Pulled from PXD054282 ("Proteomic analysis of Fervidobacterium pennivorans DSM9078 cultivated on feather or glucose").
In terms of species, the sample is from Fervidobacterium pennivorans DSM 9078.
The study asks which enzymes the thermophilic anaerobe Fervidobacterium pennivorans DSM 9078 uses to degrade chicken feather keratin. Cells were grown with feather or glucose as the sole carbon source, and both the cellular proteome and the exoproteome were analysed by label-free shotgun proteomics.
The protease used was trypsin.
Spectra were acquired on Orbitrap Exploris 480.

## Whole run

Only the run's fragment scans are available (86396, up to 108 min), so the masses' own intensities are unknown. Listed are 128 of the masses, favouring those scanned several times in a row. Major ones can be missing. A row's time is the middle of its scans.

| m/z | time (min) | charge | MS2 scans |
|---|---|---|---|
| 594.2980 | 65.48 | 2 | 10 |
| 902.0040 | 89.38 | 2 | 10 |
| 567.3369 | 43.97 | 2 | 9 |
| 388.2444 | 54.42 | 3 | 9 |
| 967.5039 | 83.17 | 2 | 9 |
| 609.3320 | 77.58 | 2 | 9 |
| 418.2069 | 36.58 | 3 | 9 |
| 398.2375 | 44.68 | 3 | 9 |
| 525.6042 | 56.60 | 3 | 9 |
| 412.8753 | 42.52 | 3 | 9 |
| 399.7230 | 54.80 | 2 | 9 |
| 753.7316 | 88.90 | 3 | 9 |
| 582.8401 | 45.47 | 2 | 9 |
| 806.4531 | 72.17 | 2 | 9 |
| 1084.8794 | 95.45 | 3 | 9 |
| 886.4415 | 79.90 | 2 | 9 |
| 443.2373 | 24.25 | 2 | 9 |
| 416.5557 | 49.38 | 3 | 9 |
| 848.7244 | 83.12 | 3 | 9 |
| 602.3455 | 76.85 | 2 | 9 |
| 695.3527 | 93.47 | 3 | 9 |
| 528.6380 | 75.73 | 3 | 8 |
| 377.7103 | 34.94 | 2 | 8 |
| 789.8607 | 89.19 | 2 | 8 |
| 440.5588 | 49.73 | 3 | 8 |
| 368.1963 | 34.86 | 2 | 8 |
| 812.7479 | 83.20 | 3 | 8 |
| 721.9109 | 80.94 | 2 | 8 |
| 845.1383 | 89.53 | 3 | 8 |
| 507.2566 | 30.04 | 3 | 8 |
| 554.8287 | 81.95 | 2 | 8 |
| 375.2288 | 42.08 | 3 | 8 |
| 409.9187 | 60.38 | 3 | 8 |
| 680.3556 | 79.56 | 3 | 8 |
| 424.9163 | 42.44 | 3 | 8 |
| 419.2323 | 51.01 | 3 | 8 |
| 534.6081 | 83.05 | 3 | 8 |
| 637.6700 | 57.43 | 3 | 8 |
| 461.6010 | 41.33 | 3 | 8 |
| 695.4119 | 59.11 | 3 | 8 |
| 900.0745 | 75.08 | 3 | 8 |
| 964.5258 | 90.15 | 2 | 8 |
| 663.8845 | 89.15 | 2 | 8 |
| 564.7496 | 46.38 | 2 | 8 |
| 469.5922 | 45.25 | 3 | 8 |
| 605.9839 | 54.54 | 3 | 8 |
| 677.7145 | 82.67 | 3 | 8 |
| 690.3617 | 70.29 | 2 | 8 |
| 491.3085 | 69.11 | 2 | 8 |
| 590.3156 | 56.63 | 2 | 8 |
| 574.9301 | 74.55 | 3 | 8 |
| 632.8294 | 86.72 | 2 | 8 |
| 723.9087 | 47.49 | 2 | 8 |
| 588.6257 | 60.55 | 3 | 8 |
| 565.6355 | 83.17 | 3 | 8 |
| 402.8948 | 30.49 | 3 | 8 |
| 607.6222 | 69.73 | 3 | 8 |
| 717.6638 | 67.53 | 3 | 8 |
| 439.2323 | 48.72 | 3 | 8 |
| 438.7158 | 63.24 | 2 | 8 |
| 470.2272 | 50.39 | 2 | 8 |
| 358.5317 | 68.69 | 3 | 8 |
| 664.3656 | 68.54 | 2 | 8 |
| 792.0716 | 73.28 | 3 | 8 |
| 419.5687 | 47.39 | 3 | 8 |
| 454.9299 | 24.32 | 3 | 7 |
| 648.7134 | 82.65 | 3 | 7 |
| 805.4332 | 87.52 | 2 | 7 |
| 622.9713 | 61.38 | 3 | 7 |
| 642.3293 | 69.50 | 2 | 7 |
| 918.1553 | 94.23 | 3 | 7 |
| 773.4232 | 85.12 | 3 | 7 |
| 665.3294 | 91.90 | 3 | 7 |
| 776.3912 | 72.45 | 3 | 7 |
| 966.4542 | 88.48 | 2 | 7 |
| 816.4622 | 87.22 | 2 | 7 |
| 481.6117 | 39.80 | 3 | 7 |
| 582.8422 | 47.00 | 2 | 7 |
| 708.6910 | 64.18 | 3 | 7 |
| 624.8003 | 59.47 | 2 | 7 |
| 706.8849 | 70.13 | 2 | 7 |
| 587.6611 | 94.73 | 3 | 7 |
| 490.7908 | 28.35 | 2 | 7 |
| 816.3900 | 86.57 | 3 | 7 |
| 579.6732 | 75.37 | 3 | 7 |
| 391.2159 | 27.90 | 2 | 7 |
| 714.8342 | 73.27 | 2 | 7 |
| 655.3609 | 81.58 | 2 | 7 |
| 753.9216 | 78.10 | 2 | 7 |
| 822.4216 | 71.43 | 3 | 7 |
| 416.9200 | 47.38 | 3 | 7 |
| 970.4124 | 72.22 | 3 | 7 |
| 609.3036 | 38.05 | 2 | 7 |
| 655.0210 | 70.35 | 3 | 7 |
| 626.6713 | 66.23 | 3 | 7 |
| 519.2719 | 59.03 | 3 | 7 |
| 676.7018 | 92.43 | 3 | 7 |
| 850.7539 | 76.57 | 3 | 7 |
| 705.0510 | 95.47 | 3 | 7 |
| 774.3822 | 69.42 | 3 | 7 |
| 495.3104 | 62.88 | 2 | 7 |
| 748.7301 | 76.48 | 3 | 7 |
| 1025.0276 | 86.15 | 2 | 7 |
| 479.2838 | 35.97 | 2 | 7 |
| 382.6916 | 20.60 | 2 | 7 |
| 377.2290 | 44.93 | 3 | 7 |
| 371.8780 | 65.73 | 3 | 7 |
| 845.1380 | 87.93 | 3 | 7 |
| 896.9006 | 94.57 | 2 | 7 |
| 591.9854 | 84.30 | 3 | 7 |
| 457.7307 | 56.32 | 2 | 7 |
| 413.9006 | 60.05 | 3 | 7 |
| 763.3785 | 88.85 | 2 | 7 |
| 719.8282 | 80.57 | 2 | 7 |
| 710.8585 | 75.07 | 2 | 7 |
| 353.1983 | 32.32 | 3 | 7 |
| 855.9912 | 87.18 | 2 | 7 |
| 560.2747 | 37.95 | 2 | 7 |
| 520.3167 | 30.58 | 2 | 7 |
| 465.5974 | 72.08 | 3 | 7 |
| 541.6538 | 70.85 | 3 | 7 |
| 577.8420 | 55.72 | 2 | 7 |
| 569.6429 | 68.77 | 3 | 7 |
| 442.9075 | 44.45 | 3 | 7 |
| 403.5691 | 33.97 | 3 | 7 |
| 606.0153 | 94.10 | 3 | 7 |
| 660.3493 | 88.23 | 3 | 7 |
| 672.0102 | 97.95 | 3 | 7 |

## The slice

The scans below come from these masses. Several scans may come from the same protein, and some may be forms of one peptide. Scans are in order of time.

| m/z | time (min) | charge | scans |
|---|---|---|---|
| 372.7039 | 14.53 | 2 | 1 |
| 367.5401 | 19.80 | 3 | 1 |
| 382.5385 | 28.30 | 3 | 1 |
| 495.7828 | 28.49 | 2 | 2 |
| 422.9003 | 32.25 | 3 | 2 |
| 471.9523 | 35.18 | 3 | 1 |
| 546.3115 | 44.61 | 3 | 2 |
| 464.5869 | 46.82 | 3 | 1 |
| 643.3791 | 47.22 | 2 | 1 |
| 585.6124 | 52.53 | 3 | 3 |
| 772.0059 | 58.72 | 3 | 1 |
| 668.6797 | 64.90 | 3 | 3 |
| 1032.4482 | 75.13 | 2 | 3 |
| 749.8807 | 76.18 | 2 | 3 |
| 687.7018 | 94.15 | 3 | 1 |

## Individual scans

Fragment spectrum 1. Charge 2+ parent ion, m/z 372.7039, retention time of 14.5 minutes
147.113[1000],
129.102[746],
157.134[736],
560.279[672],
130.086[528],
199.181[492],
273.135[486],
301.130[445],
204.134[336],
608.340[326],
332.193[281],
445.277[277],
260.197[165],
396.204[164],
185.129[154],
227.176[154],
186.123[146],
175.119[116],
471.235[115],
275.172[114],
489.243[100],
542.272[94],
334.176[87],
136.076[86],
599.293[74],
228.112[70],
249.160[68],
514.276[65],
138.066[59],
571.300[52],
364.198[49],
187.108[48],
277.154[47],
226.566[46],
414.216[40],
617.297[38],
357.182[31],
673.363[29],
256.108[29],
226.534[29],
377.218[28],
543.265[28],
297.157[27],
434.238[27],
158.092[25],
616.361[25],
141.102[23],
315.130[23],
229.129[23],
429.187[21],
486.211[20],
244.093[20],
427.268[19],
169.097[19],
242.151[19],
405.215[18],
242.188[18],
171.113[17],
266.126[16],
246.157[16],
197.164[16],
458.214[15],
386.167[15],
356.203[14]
Sequence: AIADQAR
Confidence: 98%
Protein: RNA polymerase sigma factor (Ferpe_0098, H9U9R7)
Identified fragments:
147.113[1000] <none>,
129.102[746] <none>,
157.134[736] <a2>,
560.279[672] <y5>,
130.086[528] <none>,
199.181[492] <none>,
273.135[486] <none>,
301.130[445] <none>,
204.134[336] <none>,
608.340[326] <none>,
332.193[281] <none>,
445.277[277] <none>,
260.197[165] <none>,
396.204[164] <none>,
185.129[154] <b2>,
227.176[154] <none>,
186.123[146] <none>,
175.119[116] <y1>,
471.235[115] <y4-H2O>,
275.172[114] <none>,
489.243[100] <y4>,
542.272[94] <y5-H2O>,
334.176[87] <none>,
136.076[86] <none>,
599.293[74] <none>,
228.112[70] <none>,
249.160[68] <none>,
514.276[65] <none>,
138.066[59] <none>,
571.300[52] <none>,
364.198[49] <none>,
187.108[48] <none>,
277.154[47] <none>,
226.566[46] <none>,
414.216[40] <none>,
617.297[38] <none>,
357.182[31] <none>,
673.363[29] <y6>,
256.108[29] <none>,
226.534[29] <none>,
377.218[28] <none>,
543.265[28] <none>,
297.157[27] <none>,
434.238[27] <none>,
158.092[25] <y1-NH3>,
616.361[25] <none>,
141.102[23] <none>,
315.130[23] <internal ADQ>,
229.129[23] <y2-NH3>,
429.187[21] <none>,
486.211[20] <none>,
244.093[20] <none>,
427.268[19] <none>,
169.097[19] <none>,
242.151[19] <none>,
405.215[18] <none>,
242.188[18] <none>,
171.113[17] <none>,
266.126[16] <none>,
246.157[16] <y2>,
197.164[16] <none>,
458.214[15] <none>,
386.167[15] <internal ADQA>,
356.203[14] <y3-H2O>

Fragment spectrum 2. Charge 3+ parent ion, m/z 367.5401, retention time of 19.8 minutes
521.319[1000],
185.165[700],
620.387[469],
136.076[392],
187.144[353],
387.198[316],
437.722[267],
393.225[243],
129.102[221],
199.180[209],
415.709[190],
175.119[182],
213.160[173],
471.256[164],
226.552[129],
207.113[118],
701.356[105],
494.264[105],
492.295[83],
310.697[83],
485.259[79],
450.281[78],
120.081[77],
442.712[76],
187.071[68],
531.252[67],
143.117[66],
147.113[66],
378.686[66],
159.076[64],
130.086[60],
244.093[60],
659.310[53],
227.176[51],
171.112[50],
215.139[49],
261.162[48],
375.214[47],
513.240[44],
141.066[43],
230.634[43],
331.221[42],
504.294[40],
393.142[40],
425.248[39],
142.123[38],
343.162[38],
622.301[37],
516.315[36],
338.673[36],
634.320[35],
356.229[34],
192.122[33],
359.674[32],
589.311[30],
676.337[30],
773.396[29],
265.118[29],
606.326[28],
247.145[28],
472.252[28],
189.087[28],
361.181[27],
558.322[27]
Sequence: LLTPSEERR
Confidence: 99%
Protein: RNA polymerase sigma factor (Ferpe_0098, H9U9R7)
Identified fragments:
521.319[1000] <none>,
185.165[700] <none>,
620.387[469] <none>,
136.076[392] <none>,
187.144[353] <none>,
387.198[316] <y6²⁺>,
437.722[267] <y7²⁺>,
393.225[243] <none>,
129.102[221] <none>,
199.180[209] <a2>,
415.709[190] <none>,
175.119[182] <y1>,
213.160[173] <none>,
471.256[164] <none>,
226.552[129] <none>,
207.113[118] <none>,
701.356[105] <none>,
494.264[105] <y8²⁺>,
492.295[83] <none>,
310.697[83] <none>,
485.259[79] <y8-H2O²⁺>,
450.281[78] <none>,
120.081[77] <none>,
442.712[76] <none>,
187.071[68] <none>,
531.252[67] <none>,
143.117[66] <none>,
147.113[66] <none>,
378.686[66] <y6-NH3²⁺>,
159.076[64] <none>,
130.086[60] <none>,
244.093[60] <none>,
659.310[53] <y5-NH3>,
227.176[51] <b2>,
171.112[50] <none>,
215.139[49] <none>,
261.162[48] <none>,
375.214[47] <none>,
513.240[44] <none>,
141.066[43] <none>,
230.634[43] <y3²⁺>,
331.221[42] <y2>,
504.294[40] <none>,
393.142[40] <none>,
425.248[39] <none>,
142.123[38] <none>,
343.162[38] <none>,
622.301[37] <none>,
516.315[36] <none>,
338.673[36] <y5²⁺>,
634.320[35] <none>,
356.229[34] <none>,
192.122[33] <none>,
359.674[32] <none>,
589.311[30] <y4>,
676.337[30] <y5>,
773.396[29] <y6>,
265.118[29] <none>,
606.326[28] <none>,
247.145[28] <none>,
472.252[28] <none>,
189.087[28] <none>,
361.181[27] <none>,
558.322[27] <none>

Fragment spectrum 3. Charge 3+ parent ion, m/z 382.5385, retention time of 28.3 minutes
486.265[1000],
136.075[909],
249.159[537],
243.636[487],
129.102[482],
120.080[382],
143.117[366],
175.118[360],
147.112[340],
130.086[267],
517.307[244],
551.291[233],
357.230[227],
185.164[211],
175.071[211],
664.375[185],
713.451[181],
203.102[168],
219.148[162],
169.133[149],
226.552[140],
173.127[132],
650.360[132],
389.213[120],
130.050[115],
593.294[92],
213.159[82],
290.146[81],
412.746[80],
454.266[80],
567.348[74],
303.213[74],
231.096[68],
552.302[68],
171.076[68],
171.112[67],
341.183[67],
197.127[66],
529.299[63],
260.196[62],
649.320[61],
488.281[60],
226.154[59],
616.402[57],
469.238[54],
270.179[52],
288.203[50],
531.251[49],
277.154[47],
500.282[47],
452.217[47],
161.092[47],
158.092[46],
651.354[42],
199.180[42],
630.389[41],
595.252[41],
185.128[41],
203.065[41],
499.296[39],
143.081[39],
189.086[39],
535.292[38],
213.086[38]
Sequence: DSTEPKDLIK
Confidence: 65%
Protein: RNA polymerase sigma factor (Ferpe_0098, H9U9R7), if the peptide is right
Identified fragments:
486.265[1000] <none>,
136.075[909] <none>,
249.159[537] <none>,
243.636[487] <none>,
129.102[482] <y1-H2O>,
120.080[382] <none>,
143.117[366] <none>,
175.118[360] <none>,
147.112[340] <y1>,
130.086[267] <y1-NH3>,
517.307[244] <none>,
551.291[233] <none>,
357.230[227] <y6²⁺>,
185.164[211] <none>,
175.071[211] <a2>,
664.375[185] <none>,
713.451[181] <y6>,
203.102[168] <none>,
219.148[162] <none>,
169.133[149] <none>,
226.552[140] <none>,
173.127[132] <none>,
650.360[132] <none>,
389.213[120] <none>,
130.050[115] <none>,
593.294[92] <none>,
213.159[82] <none>,
290.146[81] <none>,
412.746[80] <y7-H2O²⁺>,
454.266[80] <none>,
567.348[74] <none>,
303.213[74] <none>,
231.096[68] <none>,
552.302[68] <none>,
171.076[68] <none>,
171.112[67] <none>,
341.183[67] <none>,
197.127[66] <none>,
529.299[63] <none>,
260.196[62] <y2>,
649.320[61] <none>,
488.281[60] <none>,
226.154[59] <none>,
616.402[57] <y5>,
469.238[54] <none>,
270.179[52] <none>,
288.203[50] <none>,
531.251[49] <none>,
277.154[47] <none>,
500.282[47] <none>,
452.217[47] <none>,
161.092[47] <none>,
158.092[46] <none>,
651.354[42] <none>,
199.180[42] <none>,
630.389[41] <none>,
595.252[41] <none>,
185.128[41] <none>,
203.065[41] <b2>,
499.296[39] <none>,
143.081[39] <none>,
189.086[39] <none>,
535.292[38] <none>,
213.086[38] <none>

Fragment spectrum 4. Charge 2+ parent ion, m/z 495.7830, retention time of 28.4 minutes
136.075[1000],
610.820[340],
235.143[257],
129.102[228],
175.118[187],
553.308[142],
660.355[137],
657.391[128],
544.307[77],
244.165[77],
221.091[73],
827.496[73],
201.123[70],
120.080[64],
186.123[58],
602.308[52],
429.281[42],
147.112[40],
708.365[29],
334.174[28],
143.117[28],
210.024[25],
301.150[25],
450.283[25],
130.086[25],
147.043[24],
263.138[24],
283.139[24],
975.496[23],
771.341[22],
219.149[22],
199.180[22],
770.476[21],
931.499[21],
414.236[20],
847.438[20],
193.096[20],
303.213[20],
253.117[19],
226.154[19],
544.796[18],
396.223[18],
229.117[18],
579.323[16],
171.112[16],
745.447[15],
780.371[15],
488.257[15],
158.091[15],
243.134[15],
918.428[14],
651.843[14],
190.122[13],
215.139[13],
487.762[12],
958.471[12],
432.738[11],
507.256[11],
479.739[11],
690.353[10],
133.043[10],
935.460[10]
Sequence: YGILDGKPK
Confidence: 99%
Protein: RNA polymerase sigma factor (Ferpe_0098, H9U9R7)
Identified fragments:
136.075[1000] <Y immonium>,
610.820[340] <none>,
235.143[257] <none>,
129.102[228] <y1-H2O>,
175.118[187] <none>,
553.308[142] <none>,
660.355[137] <none>,
657.391[128] <y6>,
544.307[77] <y5>,
244.165[77] <y2>,
221.091[73] <b2>,
827.496[73] <y8>,
201.123[70] <internal LD-CO>,
120.080[64] <none>,
186.123[58] <internal GK>,
602.308[52] <none>,
429.281[42] <y4>,
147.112[40] <y1>,
708.365[29] <none>,
334.174[28] <b3>,
143.117[28] <internal GI-CO>,
210.024[25] <none>,
301.150[25] <internal DGK>,
450.283[25] <none>,
130.086[25] <y1-NH3>,
147.043[24] <none>,
263.138[24] <none>,
283.139[24] <none>,
975.496[23] <none>,
771.341[22] <none>,
219.149[22] <none>,
199.180[22] <none>,
770.476[21] <y7>,
931.499[21] <none>,
414.236[20] <internal LDGK>,
847.438[20] <none>,
193.096[20] <a2>,
303.213[20] <none>,
253.117[19] <none>,
226.154[19] <y2-H2O>,
544.796[18] <none>,
396.223[18] <none>,
229.117[18] <internal LD>,
579.323[16] <none>,
171.112[16] <internal GI>,
745.447[15] <none>,
780.371[15] <none>,
488.257[15] <none>,
158.091[15] <none>,
243.134[15] <none>,
918.428[14] <none>,
651.843[14] <none>,
190.122[13] <none>,
215.139[13] <none>,
487.762[12] <none>,
958.471[12] <none>,
432.738[11] <none>,
507.256[11] <none>,
479.739[11] <none>,
690.353[10] <none>,
133.043[10] <none>,
935.460[10] <none>

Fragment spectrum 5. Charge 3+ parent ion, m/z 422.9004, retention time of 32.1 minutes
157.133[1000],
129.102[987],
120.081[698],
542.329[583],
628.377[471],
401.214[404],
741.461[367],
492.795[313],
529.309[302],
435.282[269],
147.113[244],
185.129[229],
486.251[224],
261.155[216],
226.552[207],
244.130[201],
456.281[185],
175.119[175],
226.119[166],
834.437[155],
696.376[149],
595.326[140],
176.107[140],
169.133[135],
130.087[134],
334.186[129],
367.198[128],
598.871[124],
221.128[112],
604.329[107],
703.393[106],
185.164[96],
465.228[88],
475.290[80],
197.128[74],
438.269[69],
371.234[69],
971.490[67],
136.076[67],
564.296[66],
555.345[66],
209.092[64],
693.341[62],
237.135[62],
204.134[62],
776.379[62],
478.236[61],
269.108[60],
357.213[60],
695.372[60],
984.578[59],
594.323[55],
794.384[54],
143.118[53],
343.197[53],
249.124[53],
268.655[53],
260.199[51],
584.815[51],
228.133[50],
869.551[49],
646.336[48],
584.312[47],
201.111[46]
Sequence: VPVHMVETINK
Confidence: 99%
Protein: RNA polymerase sigma factor (Ferpe_0098, H9U9R7)
Identified fragments:
157.133[1000] <none>,
129.102[987] <y1-H2O>,
120.081[698] <none>,
542.329[583] <none>,
628.377[471] <none>,
401.214[404] <none>,
741.461[367] <none>,
492.795[313] <none>,
529.309[302] <none>,
435.282[269] <none>,
147.113[244] <y1>,
185.129[229] <none>,
486.251[224] <y8²⁺>,
261.155[216] <y2>,
226.552[207] <none>,
244.130[201] <y2-NH3>,
456.281[185] <none>,
175.119[175] <none>,
226.119[166] <none>,
834.437[155] <y7>,
696.376[149] <none>,
595.326[140] <none>,
176.107[140] <none>,
169.133[135] <a2>,
130.087[134] <y1-NH3>,
334.186[129] <none>,
367.198[128] <none>,
598.871[124] <none>,
221.128[112] <none>,
604.329[107] <y5>,
703.393[106] <y6>,
185.164[96] <none>,
465.228[88] <none>,
475.290[80] <y4>,
197.128[74] <b2>,
438.269[69] <none>,
371.234[69] <none>,
971.490[67] <y8>,
136.076[67] <none>,
564.296[66] <b5>,
555.345[66] <none>,
209.092[64] <none>,
693.341[62] <none>,
237.135[62] <none>,
204.134[62] <none>,
776.379[62] <none>,
478.236[61] <none>,
269.108[60] <none>,
357.213[60] <y3-NH3>,
695.372[60] <none>,
984.578[59] <none>,
594.323[55] <none>,
794.384[54] <none>,
143.118[53] <none>,
343.197[53] <y6-H2O²⁺>,
249.124[53] <none>,
268.655[53] <none>,
260.199[51] <none>,
584.815[51] <y10²⁺+i>,
228.133[50] <none>,
869.551[49] <none>,
646.336[48] <none>,
584.312[47] <y10²⁺>,
201.111[46] <none>
Probable co-eluting peptide: ALVDKLVKPER [z=3] - 175.119 is y1, 185.129 is b2, 401.214 is y3, 529.309 is y4, 628.377 is y5, 741.461 is y6, 869.551 is y7, 984.578 is y8

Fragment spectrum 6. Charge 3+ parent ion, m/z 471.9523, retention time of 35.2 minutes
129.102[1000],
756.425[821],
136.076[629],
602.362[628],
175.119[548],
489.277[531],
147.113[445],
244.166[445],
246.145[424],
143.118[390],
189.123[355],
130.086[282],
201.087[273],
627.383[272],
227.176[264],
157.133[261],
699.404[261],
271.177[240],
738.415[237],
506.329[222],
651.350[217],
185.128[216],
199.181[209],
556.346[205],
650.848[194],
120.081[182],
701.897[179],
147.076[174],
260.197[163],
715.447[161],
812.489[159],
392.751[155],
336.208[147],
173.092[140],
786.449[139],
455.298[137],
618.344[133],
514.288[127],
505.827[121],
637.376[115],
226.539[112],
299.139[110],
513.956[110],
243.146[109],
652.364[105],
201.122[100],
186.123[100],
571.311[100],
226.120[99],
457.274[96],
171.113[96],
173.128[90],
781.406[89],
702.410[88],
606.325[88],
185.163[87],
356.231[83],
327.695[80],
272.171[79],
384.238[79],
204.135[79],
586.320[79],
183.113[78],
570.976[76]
Sequence: KAKEELIISNLR
Confidence: 99%
Protein: RNA polymerase sigma factor (Ferpe_0098, H9U9R7)
Identified fragments:
129.102[1000] <none>,
756.425[821] <none>,
136.076[629] <none>,
602.362[628] <y5>,
175.119[548] <y1>,
489.277[531] <y4>,
147.113[445] <none>,
244.166[445] <none>,
246.145[424] <none>,
143.118[390] <none>,
189.123[355] <none>,
130.086[282] <none>,
201.087[273] <none>,
627.383[272] <none>,
227.176[264] <none>,
157.133[261] <none>,
699.404[261] <b6>,
271.177[240] <y2-NH3>,
738.415[237] <none>,
506.329[222] <none>,
651.350[217] <none>,
185.128[216] <none>,
199.181[209] <none>,
556.346[205] <none>,
650.848[194] <none>,
120.081[182] <none>,
701.897[179] <none>,
147.076[174] <none>,
260.197[163] <none>,
715.447[161] <y6>,
812.489[159] <b7>,
392.751[155] <none>,
336.208[147] <none>,
173.092[140] <none>,
786.449[139] <none>,
455.298[137] <none>,
618.344[133] <none>,
514.288[127] <none>,
505.827[121] <none>,
637.376[115] <none>,
226.539[112] <none>,
299.139[110] <none>,
513.956[110] <none>,
243.146[109] <none>,
652.364[105] <none>,
201.122[100] <none>,
186.123[100] <none>,
571.311[100] <none>,
226.120[99] <none>,
457.274[96] <b4>,
171.113[96] <none>,
173.128[90] <none>,
781.406[89] <none>,
702.410[88] <none>,
606.325[88] <none>,
185.163[87] <none>,
356.231[83] <none>,
327.695[80] <none>,
272.171[79] <none>,
384.238[79] <y3-H2O>,
204.135[79] <none>,
586.320[79] <b5>,
183.113[78] <b2-NH3>,
570.976[76] <none>

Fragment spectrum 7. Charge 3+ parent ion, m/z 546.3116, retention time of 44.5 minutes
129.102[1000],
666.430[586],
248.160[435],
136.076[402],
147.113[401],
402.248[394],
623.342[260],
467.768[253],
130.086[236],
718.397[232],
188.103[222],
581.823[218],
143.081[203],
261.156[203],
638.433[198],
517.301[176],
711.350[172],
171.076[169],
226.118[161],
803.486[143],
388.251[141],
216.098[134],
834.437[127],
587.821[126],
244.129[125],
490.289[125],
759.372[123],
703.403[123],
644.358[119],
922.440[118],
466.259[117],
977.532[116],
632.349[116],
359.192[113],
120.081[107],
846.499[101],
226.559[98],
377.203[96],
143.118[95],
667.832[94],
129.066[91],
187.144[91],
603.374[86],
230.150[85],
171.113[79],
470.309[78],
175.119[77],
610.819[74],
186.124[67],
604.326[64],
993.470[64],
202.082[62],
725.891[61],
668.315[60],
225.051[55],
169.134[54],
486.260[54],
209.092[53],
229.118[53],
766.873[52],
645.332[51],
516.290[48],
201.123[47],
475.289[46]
Relative to scan 5, this peptide measures about 370.23 Da heavier. Shared peaks include scan 5's y1, y2, y4, y5, y6 and y7.
Sequence: TIRVPVHMVETINK
Confidence: 99%
Protein: RNA polymerase sigma factor (Ferpe_0098, H9U9R7)
Identified fragments:
129.102[1000] <y1-H2O>,
666.430[586] <b6>,
248.160[435] <none>,
136.076[402] <none>,
147.113[401] <y1>,
402.248[394] <b7²⁺>,
623.342[260] <b11-H2O²⁺>,
467.768[253] <b8²⁺>,
130.086[236] <y1-NH3>,
718.397[232] <none>,
188.103[222] <none>,
581.823[218] <b10²⁺>,
143.081[203] <none>,
261.156[203] <y2>,
638.433[198] <a6>,
517.301[176] <b9²⁺>,
711.350[172] <none>,
171.076[169] <none>,
226.118[161] <none>,
803.486[143] <b7>,
388.251[141] <none>,
216.098[134] <none>,
834.437[127] <y7>,
587.821[126] <none>,
244.129[125] <y2-NH3>,
490.289[125] <none>,
759.372[123] <none>,
703.403[123] <y6>,
644.358[119] <none>,
922.440[118] <none>,
466.259[117] <none>,
977.532[116] <none>,
632.349[116] <b11²⁺>,
359.192[113] <none>,
120.081[107] <none>,
846.499[101] <none>,
226.559[98] <none>,
377.203[96] <none>,
143.118[95] <none>,
667.832[94] <none>,
129.066[91] <none>,
187.144[91] <a2>,
603.374[86] <none>,
230.150[85] <none>,
171.113[79] <none>,
470.309[78] <b4>,
175.119[77] <none>,
610.819[74] <none>,
186.124[67] <b3²⁺>,
604.326[64] <y5>,
993.470[64] <none>,
202.082[62] <none>,
725.891[61] <none>,
668.315[60] <none>,
225.051[55] <none>,
169.134[54] <none>,
486.260[54] <none>,
209.092[53] <none>,
229.118[53] <none>,
766.873[52] <none>,
645.332[51] <none>,
516.290[48] <none>,
201.123[47] <none>,
475.289[46] <y4>

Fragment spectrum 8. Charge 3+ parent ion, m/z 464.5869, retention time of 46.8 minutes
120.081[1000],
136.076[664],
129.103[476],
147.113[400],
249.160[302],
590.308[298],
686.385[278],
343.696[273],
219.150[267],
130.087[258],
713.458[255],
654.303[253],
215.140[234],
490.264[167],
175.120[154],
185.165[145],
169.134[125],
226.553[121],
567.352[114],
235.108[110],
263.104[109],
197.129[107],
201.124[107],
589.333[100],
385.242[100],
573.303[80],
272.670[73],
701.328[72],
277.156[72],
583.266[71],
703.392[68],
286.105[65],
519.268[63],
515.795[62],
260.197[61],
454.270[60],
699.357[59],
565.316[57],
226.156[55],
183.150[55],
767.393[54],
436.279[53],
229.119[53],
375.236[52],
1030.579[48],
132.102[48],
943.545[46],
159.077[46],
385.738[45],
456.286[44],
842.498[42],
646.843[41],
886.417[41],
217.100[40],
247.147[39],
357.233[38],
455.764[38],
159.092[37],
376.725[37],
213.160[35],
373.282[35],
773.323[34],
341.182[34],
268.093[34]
Sequence: VFDSTEPKDLIK
Confidence: 99%
Protein: RNA polymerase sigma factor (Ferpe_0098, H9U9R7)
Identified fragments:
120.081[1000] <F immonium>,
136.076[664] <none>,
129.103[476] <y1-H2O>,
147.113[400] <y1>,
249.160[302] <none>,
590.308[298] <none>,
686.385[278] <none>,
343.696[273] <none>,
219.150[267] <a2>,
130.087[258] <y1-NH3>,
713.458[255] <y6>,
654.303[253] <none>,
215.140[234] <none>,
490.264[167] <none>,
175.120[154] <none>,
185.165[145] <none>,
169.134[125] <none>,
226.553[121] <none>,
567.352[114] <internal PKDLI>,
235.108[110] <none>,
263.104[109] <none>,
197.129[107] <none>,
201.124[107] <none>,
589.333[100] <none>,
385.242[100] <none>,
573.303[80] <y10²⁺>,
272.670[73] <none>,
701.328[72] <none>,
277.156[72] <none>,
583.266[71] <none>,
703.392[68] <none>,
286.105[65] <none>,
519.268[63] <none>,
515.795[62] <y9²⁺>,
260.197[61] <y2>,
454.270[60] <internal PKDL>,
699.357[59] <none>,
565.316[57] <none>,
226.156[55] <none>,
183.150[55] <none>,
767.393[54] <none>,
436.279[53] <none>,
229.119[53] <none>,
375.236[52] <none>,
1030.579[48] <y9>,
132.102[48] <none>,
943.545[46] <y8>,
159.077[46] <none>,
385.738[45] <none>,
456.286[44] <none>,
842.498[42] <y7>,
646.843[41] <y11²⁺>,
886.417[41] <none>,
217.100[40] <none>,
247.147[39] <b2>,
357.233[38] <y6²⁺>,
455.764[38] <none>,
159.092[37] <none>,
376.725[37] <none>,
213.160[35] <none>,
373.282[35] <y3>,
773.323[34] <none>,
341.182[34] <internal PKD>,
268.093[34] <none>

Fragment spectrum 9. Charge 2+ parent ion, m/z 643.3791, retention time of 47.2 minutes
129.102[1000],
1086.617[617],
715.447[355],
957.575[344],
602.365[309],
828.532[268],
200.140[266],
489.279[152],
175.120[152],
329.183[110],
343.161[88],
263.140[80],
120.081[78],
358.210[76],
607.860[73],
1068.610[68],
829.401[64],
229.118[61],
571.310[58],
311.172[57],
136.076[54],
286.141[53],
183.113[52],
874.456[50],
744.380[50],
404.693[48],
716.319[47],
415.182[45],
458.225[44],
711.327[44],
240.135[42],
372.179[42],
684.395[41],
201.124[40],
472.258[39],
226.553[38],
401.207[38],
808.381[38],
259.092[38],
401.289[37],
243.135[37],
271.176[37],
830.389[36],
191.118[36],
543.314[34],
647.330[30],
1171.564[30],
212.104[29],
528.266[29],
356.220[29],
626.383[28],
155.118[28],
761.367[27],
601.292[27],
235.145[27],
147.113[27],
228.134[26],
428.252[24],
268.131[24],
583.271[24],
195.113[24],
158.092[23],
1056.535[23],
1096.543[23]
Relative to scan 6, this peptide measures about 128.09 Da lighter. The peaks in common include that scan's y1, y4, y5 and y6. Shifted by that mass: scan 6's b4 to 329.183 (b3 here), b5 to 458.225 (b4 here), b6 to 571.310 (b5 here), b7 to 684.395 (b6 here).
Sequence: AKEELIISNLR
Confidence: 99%
Protein: RNA polymerase sigma factor (Ferpe_0098, H9U9R7)
Identified fragments:
129.102[1000] <none>,
1086.617[617] <y9>,
715.447[355] <y6>,
957.575[344] <y8>,
602.365[309] <y5>,
828.532[268] <y7>,
200.140[266] <b2>,
489.279[152] <y4>,
175.120[152] <y1>,
329.183[110] <b3>,
343.161[88] <none>,
263.140[80] <none>,
120.081[78] <none>,
358.210[76] <none>,
607.860[73] <y10²⁺>,
1068.610[68] <y9-H2O>,
829.401[64] <none>,
229.118[61] <none>,
571.310[58] <b5>,
311.172[57] <b3-H2O>,
136.076[54] <none>,
286.141[53] <none>,
183.113[52] <b2-NH3>,
874.456[50] <none>,
744.380[50] <none>,
404.693[48] <none>,
716.319[47] <none>,
415.182[45] <none>,
458.225[44] <b4>,
711.327[44] <none>,
240.135[42] <none>,
372.179[42] <internal EEL>,
684.395[41] <b6>,
201.124[40] <internal IS>,
472.258[39] <none>,
226.553[38] <none>,
401.207[38] <none>,
808.381[38] <none>,
259.092[38] <internal EE>,
401.289[37] <none>,
243.135[37] <internal EL>,
271.176[37] <y2-NH3>,
830.389[36] <none>,
191.118[36] <none>,
543.314[34] <a5>,
647.330[30] <none>,
1171.564[30] <none>,
212.104[29] <none>,
528.266[29] <none>,
356.220[29] <internal ELI>,
626.383[28] <none>,
155.118[28] <none>,
761.367[27] <none>,
601.292[27] <none>,
235.145[27] <none>,
147.113[27] <none>,
228.134[26] <internal NL>,
428.252[24] <internal IISN>,
268.131[24] <none>,
583.271[24] <none>,
195.113[24] <none>,
158.092[23] <y1-NH3>,
1056.535[23] <none>,
1096.543[23] <none>
Probable co-eluting peptide: IDNLLDENPNK [z=2] - 147.113 is y1, 229.118 is b2, 343.161 is b3, 358.210 is y3, 601.292 is y5, 716.319 is y6, 829.401 is y7, 1056.535 is y9, 1171.564 is y10

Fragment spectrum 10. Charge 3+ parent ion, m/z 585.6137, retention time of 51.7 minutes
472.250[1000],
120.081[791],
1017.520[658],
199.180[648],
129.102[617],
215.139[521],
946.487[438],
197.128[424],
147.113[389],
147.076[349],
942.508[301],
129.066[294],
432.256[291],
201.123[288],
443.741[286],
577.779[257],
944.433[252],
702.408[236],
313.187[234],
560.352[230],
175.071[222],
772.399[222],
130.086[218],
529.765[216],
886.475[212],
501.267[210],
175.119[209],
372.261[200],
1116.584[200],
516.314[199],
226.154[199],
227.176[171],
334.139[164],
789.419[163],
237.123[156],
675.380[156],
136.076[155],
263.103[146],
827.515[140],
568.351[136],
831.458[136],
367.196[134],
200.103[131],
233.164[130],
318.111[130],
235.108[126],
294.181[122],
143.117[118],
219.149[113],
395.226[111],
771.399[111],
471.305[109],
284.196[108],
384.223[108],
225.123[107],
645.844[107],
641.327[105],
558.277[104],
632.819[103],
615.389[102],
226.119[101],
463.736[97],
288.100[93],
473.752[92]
Sequence: SSMADFVADESVGSPKK
Confidence: 99%
Protein: RNA polymerase sigma factor (Ferpe_0098, H9U9R7)
Identified fragments:
472.250[1000] <none>,
120.081[791] <F immonium>,
1017.520[658] <y10>,
199.180[648] <none>,
129.102[617] <y1-H2O>,
215.139[521] <none>,
946.487[438] <y9>,
197.128[424] <none>,
147.113[389] <y1>,
147.076[349] <a2>,
942.508[301] <none>,
129.066[294] <none>,
432.256[291] <none>,
201.123[288] <none>,
443.741[286] <none>,
577.779[257] <none>,
944.433[252] <none>,
702.408[236] <y7>,
313.187[234] <internal SPK>,
560.352[230] <none>,
175.071[222] <b2>,
772.399[222] <none>,
130.086[218] <y1-NH3>,
529.765[216] <none>,
886.475[212] <none>,
501.267[210] <none>,
175.119[209] <none>,
372.261[200] <y3>,
1116.584[200] <y11>,
516.314[199] <y5>,
226.154[199] <none>,
227.176[171] <none>,
334.139[164] <internal ADF>,
789.419[163] <none>,
237.123[156] <none>,
675.380[156] <none>,
136.076[155] <none>,
263.103[146] <none>,
827.515[140] <none>,
568.351[136] <none>,
831.458[136] <y8>,
367.196[134] <none>,
200.103[131] <none>,
233.164[130] <none>,
318.111[130] <internal MAD>,
235.108[126] <none>,
294.181[122] <none>,
143.117[118] <none>,
219.149[113] <none>,
395.226[111] <none>,
771.399[111] <none>,
471.305[109] <none>,
284.196[108] <none>,
384.223[108] <none>,
225.123[107] <none>,
645.844[107] <none>,
641.327[105] <none>,
558.277[104] <none>,
632.819[103] <none>,
615.389[102] <y6>,
226.119[101] <none>,
463.736[97] <none>,
288.100[93] <b3-H2O>,
473.752[92] <y9²⁺>

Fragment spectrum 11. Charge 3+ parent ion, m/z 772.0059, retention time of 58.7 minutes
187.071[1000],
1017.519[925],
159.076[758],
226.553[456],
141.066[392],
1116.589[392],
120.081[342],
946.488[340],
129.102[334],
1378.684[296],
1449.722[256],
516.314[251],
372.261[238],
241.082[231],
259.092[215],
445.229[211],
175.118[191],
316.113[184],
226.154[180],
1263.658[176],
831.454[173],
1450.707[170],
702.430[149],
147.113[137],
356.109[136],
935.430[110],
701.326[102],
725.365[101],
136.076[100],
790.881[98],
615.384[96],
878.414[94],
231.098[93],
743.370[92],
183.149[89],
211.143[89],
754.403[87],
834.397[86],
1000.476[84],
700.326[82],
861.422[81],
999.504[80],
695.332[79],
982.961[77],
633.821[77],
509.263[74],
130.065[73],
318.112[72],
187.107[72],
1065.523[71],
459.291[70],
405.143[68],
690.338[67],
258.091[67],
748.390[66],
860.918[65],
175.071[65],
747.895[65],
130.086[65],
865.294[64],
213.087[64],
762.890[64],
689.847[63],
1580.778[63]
Compared with scan 10, the neutral mass is about 559.18 Da heavier. The peaks in common include that scan's y1, y3, y5, y6, y8, y9, y10 and y11.
Sequence: GEEEDSSMADFVADESVGSPKK
Confidence: 99%
Protein: RNA polymerase sigma factor (Ferpe_0098, H9U9R7)
Identified fragments:
187.071[1000] <b2>,
1017.519[925] <y10>,
159.076[758] <a2>,
226.553[456] <none>,
141.066[392] <none>,
1116.589[392] <y11>,
120.081[342] <F immonium>,
946.488[340] <y9>,
129.102[334] <y1-H2O>,
1378.684[296] <y13>,
1449.722[256] <y14>,
516.314[251] <y5>,
372.261[238] <y3>,
241.082[231] <internal EE-H2O>,
259.092[215] <internal EE>,
445.229[211] <none>,
175.118[191] <none>,
316.113[184] <b3>,
226.154[180] <internal PK>,
1263.658[176] <y12>,
831.454[173] <y8>,
1450.707[170] <none>,
702.430[149] <none>,
147.113[137] <y1>,
356.109[136] <none>,
935.430[110] <y18²⁺>,
701.326[102] <none>,
725.365[101] <y14²⁺>,
136.076[100] <none>,
790.881[98] <y15²⁺>,
615.384[96] <y6>,
878.414[94] <none>,
231.098[93] <internal EE-CO>,
743.370[92] <none>,
183.149[89] <none>,
211.143[89] <none>,
754.403[87] <none>,
834.397[86] <y16²⁺>,
1000.476[84] <none>,
700.326[82] <none>,
861.422[81] <none>,
999.504[80] <y10-H2O>,
695.332[79] <none>,
982.961[77] <none>,
633.821[77] <none>,
509.263[74] <y10²⁺>,
130.065[73] <none>,
318.112[72] <internal MAD>,
187.107[72] <internal SV>,
1065.523[71] <none>,
459.291[70] <y4>,
405.143[68] <internal SMAD>,
690.338[67] <none>,
258.091[67] <none>,
748.390[66] <none>,
860.918[65] <none>,
175.071[65] <internal SS>,
747.895[65] <none>,
130.086[65] <y1-NH3>,
865.294[64] <b8>,
213.087[64] <none>,
762.890[64] <none>,
689.847[63] <y13²⁺>,
1580.778[63] <y15>

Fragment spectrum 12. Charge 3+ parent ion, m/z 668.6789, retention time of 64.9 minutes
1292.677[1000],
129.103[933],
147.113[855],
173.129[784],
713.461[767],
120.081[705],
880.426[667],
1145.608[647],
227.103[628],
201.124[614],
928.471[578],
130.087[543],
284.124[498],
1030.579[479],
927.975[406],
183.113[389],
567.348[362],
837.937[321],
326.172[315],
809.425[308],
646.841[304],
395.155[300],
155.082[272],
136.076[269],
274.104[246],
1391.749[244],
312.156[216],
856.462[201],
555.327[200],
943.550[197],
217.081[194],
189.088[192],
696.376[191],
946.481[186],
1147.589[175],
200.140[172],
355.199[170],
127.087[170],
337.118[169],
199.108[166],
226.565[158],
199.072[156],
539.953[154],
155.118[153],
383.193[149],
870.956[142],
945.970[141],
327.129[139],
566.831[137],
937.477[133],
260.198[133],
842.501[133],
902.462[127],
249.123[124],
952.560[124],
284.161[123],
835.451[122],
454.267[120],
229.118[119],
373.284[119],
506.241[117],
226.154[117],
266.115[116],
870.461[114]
Against scan 8, this peptide measures about 612.28 Da heavier. Recurring here: that scan's y1, y2, y3, y6, y7, y8, y9 and y11²⁺.
Sequence: LSEGPEVFDSTEPKDLIK
Confidence: 99%
Protein: RNA polymerase sigma factor (Ferpe_0098, H9U9R7)
Identified fragments:
1292.677[1000] <y11>,
129.103[933] <y1-H2O>,
147.113[855] <y1>,
173.129[784] <a2>,
713.461[767] <y6>,
120.081[705] <F immonium>,
880.426[667] <none>,
1145.608[647] <y10>,
227.103[628] <internal PE>,
201.124[614] <b2>,
928.471[578] <none>,
130.087[543] <y1-NH3>,
284.124[498] <internal EGP>,
1030.579[479] <y9>,
927.975[406] <none>,
183.113[389] <b2-H2O>,
567.348[362] <internal PKDLI>,
837.937[321] <y15²⁺>,
326.172[315] <internal PEV>,
809.425[308] <y14²⁺>,
646.841[304] <y11²⁺>,
395.155[300] <none>,
155.082[272] <internal GP>,
136.076[269] <none>,
274.104[246] <internal SEG>,
1391.749[244] <y12>,
312.156[216] <b3-H2O>,
856.462[201] <none>,
555.327[200] <none>,
943.550[197] <y8>,
217.081[194] <internal SE>,
189.088[192] <internal ST>,
696.376[191] <y12²⁺>,
946.481[186] <none>,
1147.589[175] <none>,
200.140[172] <none>,
355.199[170] <internal EPK>,
127.087[170] <internal GP-CO>,
337.118[169] <none>,
199.108[166] <internal PE-CO>,
226.565[158] <none>,
199.072[156] <internal SE-H2O>,
539.953[154] <none>,
155.118[153] <none>,
383.193[149] <internal GPEV>,
870.956[142] <none>,
945.970[141] <y17²⁺>,
327.129[139] <none>,
566.831[137] <none>,
937.477[133] <none>,
260.198[133] <y2>,
842.501[133] <y7>,
902.462[127] <y16²⁺>,
249.123[124] <none>,
952.560[124] <none>,
284.161[123] <none>,
835.451[122] <none>,
454.267[120] <internal PKDL>,
229.118[119] <internal EV>,
373.284[119] <y3>,
506.241[117] <none>,
226.154[117] <internal PK>,
266.115[116] <internal EGP-H2O>,
870.461[114] <none>

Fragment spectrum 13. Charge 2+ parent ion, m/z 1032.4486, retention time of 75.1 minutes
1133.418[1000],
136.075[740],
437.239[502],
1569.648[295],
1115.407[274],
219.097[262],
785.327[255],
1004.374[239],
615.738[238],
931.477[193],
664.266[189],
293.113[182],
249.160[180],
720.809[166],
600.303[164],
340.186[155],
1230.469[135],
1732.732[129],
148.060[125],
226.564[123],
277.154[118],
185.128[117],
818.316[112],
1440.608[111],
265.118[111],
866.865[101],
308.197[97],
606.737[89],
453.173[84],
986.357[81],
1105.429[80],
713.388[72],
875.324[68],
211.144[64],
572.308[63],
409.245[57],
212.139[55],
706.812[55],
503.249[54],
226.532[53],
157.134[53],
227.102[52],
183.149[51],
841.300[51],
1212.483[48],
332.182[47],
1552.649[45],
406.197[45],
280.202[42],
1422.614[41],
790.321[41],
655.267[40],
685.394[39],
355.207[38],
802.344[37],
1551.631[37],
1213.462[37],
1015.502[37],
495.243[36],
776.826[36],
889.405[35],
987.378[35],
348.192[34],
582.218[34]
Sequence: EYMQEHGEEPPLEYIAE
Confidence: 99%
Protein: RNA polymerase sigma factor (Ferpe_0098, H9U9R7)
Identified fragments:
1133.418[1000] <b9>,
136.075[740] <Y immonium>,
437.239[502] <internal EPPL>,
1569.648[295] <b13>,
1115.407[274] <b9-H2O>,
219.097[262] <y2>,
785.327[255] <b13²⁺>,
1004.374[239] <b8>,
615.738[238] <b10²⁺>,
931.477[193] <y8>,
664.266[189] <b11²⁺>,
293.113[182] <b2>,
249.160[180] <internal YI-CO>,
720.809[166] <b12²⁺>,
600.303[164] <internal PPLEY>,
340.186[155] <internal PLE>,
1230.469[135] <b10>,
1732.732[129] <b14>,
148.060[125] <y1>,
226.564[123] <none>,
277.154[118] <internal YI>,
185.128[117] <internal IA>,
818.316[112] <b6>,
1440.608[111] <b12>,
265.118[111] <a2>,
866.865[101] <b14²⁺>,
308.197[97] <internal PPL>,
606.737[89] <b10-H2O²⁺>,
453.173[84] <internal EHGE>,
986.357[81] <b8-H2O>,
1105.429[80] <a9>,
713.388[72] <internal PPLEYI>,
875.324[68] <b7>,
211.144[64] <internal PL>,
572.308[63] <none>,
409.245[57] <none>,
212.139[55] <none>,
706.812[55] <none>,
503.249[54] <internal PLEY>,
226.532[53] <none>,
157.134[53] <internal IA-CO>,
227.102[52] <internal EP>,
183.149[51] <internal PL-CO>,
841.300[51] <none>,
1212.483[48] <none>,
332.182[47] <y3>,
1552.649[45] <none>,
406.197[45] <internal LEY>,
280.202[42] <none>,
1422.614[41] <b12-H2O>,
790.321[41] <a6>,
655.267[40] <b11-H2O²⁺>,
685.394[39] <none>,
355.207[38] <none>,
802.344[37] <none>,
1551.631[37] <b13-H2O>,
1213.462[37] <none>,
1015.502[37] <none>,
495.243[36] <y4>,
776.826[36] <none>,
889.405[35] <none>,
987.378[35] <none>,
348.192[34] <internal YIA>,
582.218[34] <none>

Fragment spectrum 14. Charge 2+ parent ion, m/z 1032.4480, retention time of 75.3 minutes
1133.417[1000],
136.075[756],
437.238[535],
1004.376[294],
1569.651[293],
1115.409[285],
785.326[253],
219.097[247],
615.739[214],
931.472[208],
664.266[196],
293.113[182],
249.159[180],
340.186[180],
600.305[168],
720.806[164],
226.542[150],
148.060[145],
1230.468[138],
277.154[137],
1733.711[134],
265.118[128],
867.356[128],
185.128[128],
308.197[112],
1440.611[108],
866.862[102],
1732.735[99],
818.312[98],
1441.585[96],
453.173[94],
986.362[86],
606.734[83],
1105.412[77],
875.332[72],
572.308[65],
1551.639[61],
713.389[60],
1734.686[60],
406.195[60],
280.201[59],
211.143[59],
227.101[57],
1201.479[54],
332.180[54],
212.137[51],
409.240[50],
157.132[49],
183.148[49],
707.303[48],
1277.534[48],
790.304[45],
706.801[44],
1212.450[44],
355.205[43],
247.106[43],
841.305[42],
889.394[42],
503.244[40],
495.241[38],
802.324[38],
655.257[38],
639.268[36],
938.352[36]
The same precursor as scan 13 and at about the same time. Recurring here: scan 13's b13, b13²⁺, b14²⁺, y1, y2, y3, y4 and y8.
Sequence: EYMQEHGEEPPLEYIAE
Confidence: 99%
Protein: RNA polymerase sigma factor (Ferpe_0098, H9U9R7)
Identified fragments:
1133.417[1000] <b9>,
136.075[756] <Y immonium>,
437.238[535] <internal EPPL>,
1004.376[294] <b8>,
1569.651[293] <b13>,
1115.409[285] <b9-H2O>,
785.326[253] <b13²⁺>,
219.097[247] <y2>,
615.739[214] <b10²⁺>,
931.472[208] <y8>,
664.266[196] <b11²⁺>,
293.113[182] <b2>,
249.159[180] <internal YI-CO>,
340.186[180] <internal PLE>,
600.305[168] <internal PPLEY>,
720.806[164] <b12²⁺>,
226.542[150] <none>,
148.060[145] <y1>,
1230.468[138] <b10>,
277.154[137] <internal YI>,
1733.711[134] <none>,
265.118[128] <a2>,
867.356[128] <none>,
185.128[128] <internal IA>,
308.197[112] <internal PPL>,
1440.611[108] <b12>,
866.862[102] <b14²⁺>,
1732.735[99] <none>,
818.312[98] <b6>,
1441.585[96] <none>,
453.173[94] <internal EHGE>,
986.362[86] <b8-H2O>,
606.734[83] <b10-H2O²⁺>,
1105.412[77] <none>,
875.332[72] <b7>,
572.308[65] <none>,
1551.639[61] <b13-H2O>,
713.389[60] <internal PPLEYI>,
1734.686[60] <none>,
406.195[60] <internal LEY>,
280.201[59] <none>,
211.143[59] <internal PL>,
227.101[57] <internal EP>,
1201.479[54] <none>,
332.180[54] <y3>,
212.137[51] <none>,
409.240[50] <none>,
157.132[49] <internal IA-CO>,
183.148[49] <internal PL-CO>,
707.303[48] <none>,
1277.534[48] <none>,
790.304[45] <none>,
706.801[44] <none>,
1212.450[44] <b10-H2O>,
355.205[43] <none>,
247.106[43] <none>,
841.305[42] <none>,
889.394[42] <none>,
503.244[40] <none>,
495.241[38] <y4>,
802.324[38] <none>,
655.257[38] <b11-H2O²⁺>,
639.268[36] <none>,
938.352[36] <none>

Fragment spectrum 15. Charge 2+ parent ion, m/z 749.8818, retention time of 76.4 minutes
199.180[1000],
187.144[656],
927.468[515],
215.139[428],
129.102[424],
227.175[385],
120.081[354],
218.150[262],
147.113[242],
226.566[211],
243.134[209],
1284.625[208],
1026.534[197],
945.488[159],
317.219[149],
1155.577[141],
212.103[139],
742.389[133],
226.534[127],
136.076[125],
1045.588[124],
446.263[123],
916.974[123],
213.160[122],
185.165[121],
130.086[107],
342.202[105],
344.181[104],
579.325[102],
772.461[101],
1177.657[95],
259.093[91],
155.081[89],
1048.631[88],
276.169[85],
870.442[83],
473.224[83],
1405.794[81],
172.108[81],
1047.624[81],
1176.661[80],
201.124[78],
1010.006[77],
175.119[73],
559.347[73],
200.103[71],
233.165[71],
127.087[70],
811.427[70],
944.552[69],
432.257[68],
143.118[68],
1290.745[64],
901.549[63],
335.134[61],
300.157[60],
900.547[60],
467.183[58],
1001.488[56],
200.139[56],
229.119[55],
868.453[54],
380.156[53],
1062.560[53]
Sequence: TLEEVGQYFGVTR
Confidence: 99%
Protein: RNA polymerase sigma factor (Ferpe_0098, H9U9R7)
Identified fragments:
199.180[1000] <none>,
187.144[656] <a2>,
927.468[515] <y8>,
215.139[428] <b2>,
129.102[424] <none>,
227.175[385] <none>,
120.081[354] <F immonium>,
218.150[262] <none>,
147.113[242] <none>,
226.566[211] <none>,
243.134[209] <none>,
1284.625[208] <y11>,
1026.534[197] <y9>,
945.488[159] <none>,
317.219[149] <none>,
1155.577[141] <y10>,
212.103[139] <none>,
742.389[133] <y6>,
226.534[127] <none>,
136.076[125] <Y immonium>,
1045.588[124] <none>,
446.263[123] <none>,
916.974[123] <none>,
213.160[122] <none>,
185.165[121] <none>,
130.086[107] <none>,
342.202[105] <none>,
344.181[104] <b3>,
579.325[102] <y5>,
772.461[101] <none>,
1177.657[95] <none>,
259.093[91] <none>,
155.081[89] <none>,
1048.631[88] <none>,
276.169[85] <y2>,
870.442[83] <y7>,
473.224[83] <b4>,
1405.794[81] <none>,
172.108[81] <none>,
1047.624[81] <none>,
1176.661[80] <none>,
201.124[78] <none>,
1010.006[77] <none>,
175.119[73] <y1>,
559.347[73] <none>,
200.103[71] <none>,
233.165[71] <none>,
127.087[70] <none>,
811.427[70] <none>,
944.552[69] <none>,
432.257[68] <y4>,
143.118[68] <none>,
1290.745[64] <none>,
901.549[63] <none>,
335.134[61] <none>,
300.157[60] <none>,
900.547[60] <none>,
467.183[58] <none>,
1001.488[56] <none>,
200.139[56] <none>,
229.119[55] <none>,
868.453[54] <none>,
380.156[53] <none>,
1062.560[53] <none>
Probable co-eluting peptide: ILEGPNSEDLEFKNVIEVAK [z=3] - 147.113 is y1, 218.150 is y2, 227.175 is b2, 317.219 is y3, 446.263 is y4, 559.347 is y5, 772.461 is y7, 900.547 is y8, 1047.624 is y9, 1176.661 is y10

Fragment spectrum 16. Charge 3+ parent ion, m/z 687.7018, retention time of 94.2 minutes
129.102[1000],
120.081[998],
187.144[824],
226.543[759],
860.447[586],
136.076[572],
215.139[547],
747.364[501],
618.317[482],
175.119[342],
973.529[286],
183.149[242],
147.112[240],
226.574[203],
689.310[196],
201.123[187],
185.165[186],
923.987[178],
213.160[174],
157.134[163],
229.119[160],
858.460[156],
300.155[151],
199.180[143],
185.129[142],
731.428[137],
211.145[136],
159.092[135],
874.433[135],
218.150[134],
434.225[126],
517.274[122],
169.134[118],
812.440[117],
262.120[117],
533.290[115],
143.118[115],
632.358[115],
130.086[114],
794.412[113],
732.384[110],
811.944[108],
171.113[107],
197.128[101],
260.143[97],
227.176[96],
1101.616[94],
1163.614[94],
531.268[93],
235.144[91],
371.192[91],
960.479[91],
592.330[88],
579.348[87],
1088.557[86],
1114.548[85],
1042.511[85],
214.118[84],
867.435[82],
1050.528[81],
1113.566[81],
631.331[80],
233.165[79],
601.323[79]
Sequence: TLMKEEIDKLLETLNDR
Confidence: 99%
Protein: RNA polymerase sigma factor (Ferpe_0098, H9U9R7)
Identified fragments:
129.102[1000] <none>,
120.081[998] <none>,
187.144[824] <a2>,
226.543[759] <none>,
860.447[586] <y7>,
136.076[572] <none>,
215.139[547] <b2>,
747.364[501] <y6>,
618.317[482] <y5>,
175.119[342] <y1>,
973.529[286] <y8>,
183.149[242] <none>,
147.112[240] <none>,
226.574[203] <none>,
689.310[196] <none>,
201.123[187] <none>,
185.165[186] <none>,
923.987[178] <y15²⁺>,
213.160[174] <none>,
157.134[163] <none>,
229.119[160] <none>,
858.460[156] <y14²⁺>,
300.155[151] <none>,
199.180[143] <none>,
185.129[142] <none>,
731.428[137] <none>,
211.145[136] <none>,
159.092[135] <none>,
874.433[135] <none>,
218.150[134] <none>,
434.225[126] <none>,
517.274[122] <y4>,
169.134[118] <none>,
812.440[117] <none>,
262.120[117] <none>,
533.290[115] <none>,
143.118[115] <none>,
632.358[115] <none>,
130.086[114] <none>,
794.412[113] <y13²⁺>,
732.384[110] <none>,
811.944[108] <none>,
171.113[107] <none>,
197.128[101] <b2-H2O>,
260.143[97] <none>,
227.176[96] <none>,
1101.616[94] <y9>,
1163.614[94] <none>,
531.268[93] <none>,
235.144[91] <none>,
371.192[91] <none>,
960.479[91] <b8>,
592.330[88] <b10-H2O²⁺>,
579.348[87] <none>,
1088.557[86] <b9>,
1114.548[85] <none>,
1042.511[85] <none>,
214.118[84] <none>,
867.435[82] <none>,
1050.528[81] <none>,
1113.566[81] <none>,
631.331[80] <none>,
233.165[79] <none>,
601.323[79] <b10²⁺>

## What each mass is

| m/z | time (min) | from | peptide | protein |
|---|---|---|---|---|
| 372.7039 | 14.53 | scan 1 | AIADQAR | RNA polymerase sigma factor (H9U9R7) |
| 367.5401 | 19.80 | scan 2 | LLTPSEERR | RNA polymerase sigma factor (H9U9R7) |
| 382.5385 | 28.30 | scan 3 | DSTEPKDLIK (uncertain) | RNA polymerase sigma factor (H9U9R7), if the peptide is right |
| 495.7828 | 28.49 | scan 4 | YGILDGKPK | RNA polymerase sigma factor (H9U9R7) |
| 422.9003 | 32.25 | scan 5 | VPVHMVETINK | RNA polymerase sigma factor (H9U9R7) |
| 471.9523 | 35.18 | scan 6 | KAKEELIISNLR | RNA polymerase sigma factor (H9U9R7) |
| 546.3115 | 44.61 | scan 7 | TIRVPVHMVETINK | RNA polymerase sigma factor (H9U9R7) |
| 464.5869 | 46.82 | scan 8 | VFDSTEPKDLIK | RNA polymerase sigma factor (H9U9R7) |
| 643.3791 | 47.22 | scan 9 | AKEELIISNLR | RNA polymerase sigma factor (H9U9R7) |
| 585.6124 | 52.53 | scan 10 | SSMADFVADESVGSPKK | RNA polymerase sigma factor (H9U9R7) |
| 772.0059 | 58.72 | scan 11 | GEEEDSSMADFVADESVGSPKK | RNA polymerase sigma factor (H9U9R7) |
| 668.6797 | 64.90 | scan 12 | LSEGPEVFDSTEPKDLIK | RNA polymerase sigma factor (H9U9R7) |
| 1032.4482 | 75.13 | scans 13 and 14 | EYMQEHGEEPPLEYIAE | RNA polymerase sigma factor (H9U9R7) |
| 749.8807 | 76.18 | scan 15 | TLEEVGQYFGVTR | RNA polymerase sigma factor (H9U9R7) |
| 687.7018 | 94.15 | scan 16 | TLMKEEIDKLLETLNDR | RNA polymerase sigma factor (H9U9R7) |

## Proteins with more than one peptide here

- Scans 1, 2, 4, 5, 6, 7, 8, 9, 10, 11, 12, 13, 14, 15 and 16: 14 peptides of RNA polymerase sigma factor (Ferpe_0098, H9U9R7). These scans cover residues 81-98, 109-117, 128-139, 196-216, 223-239, 266-287, 292-308 and 317-338 of its 371 residues. Scan 3 may belong here too.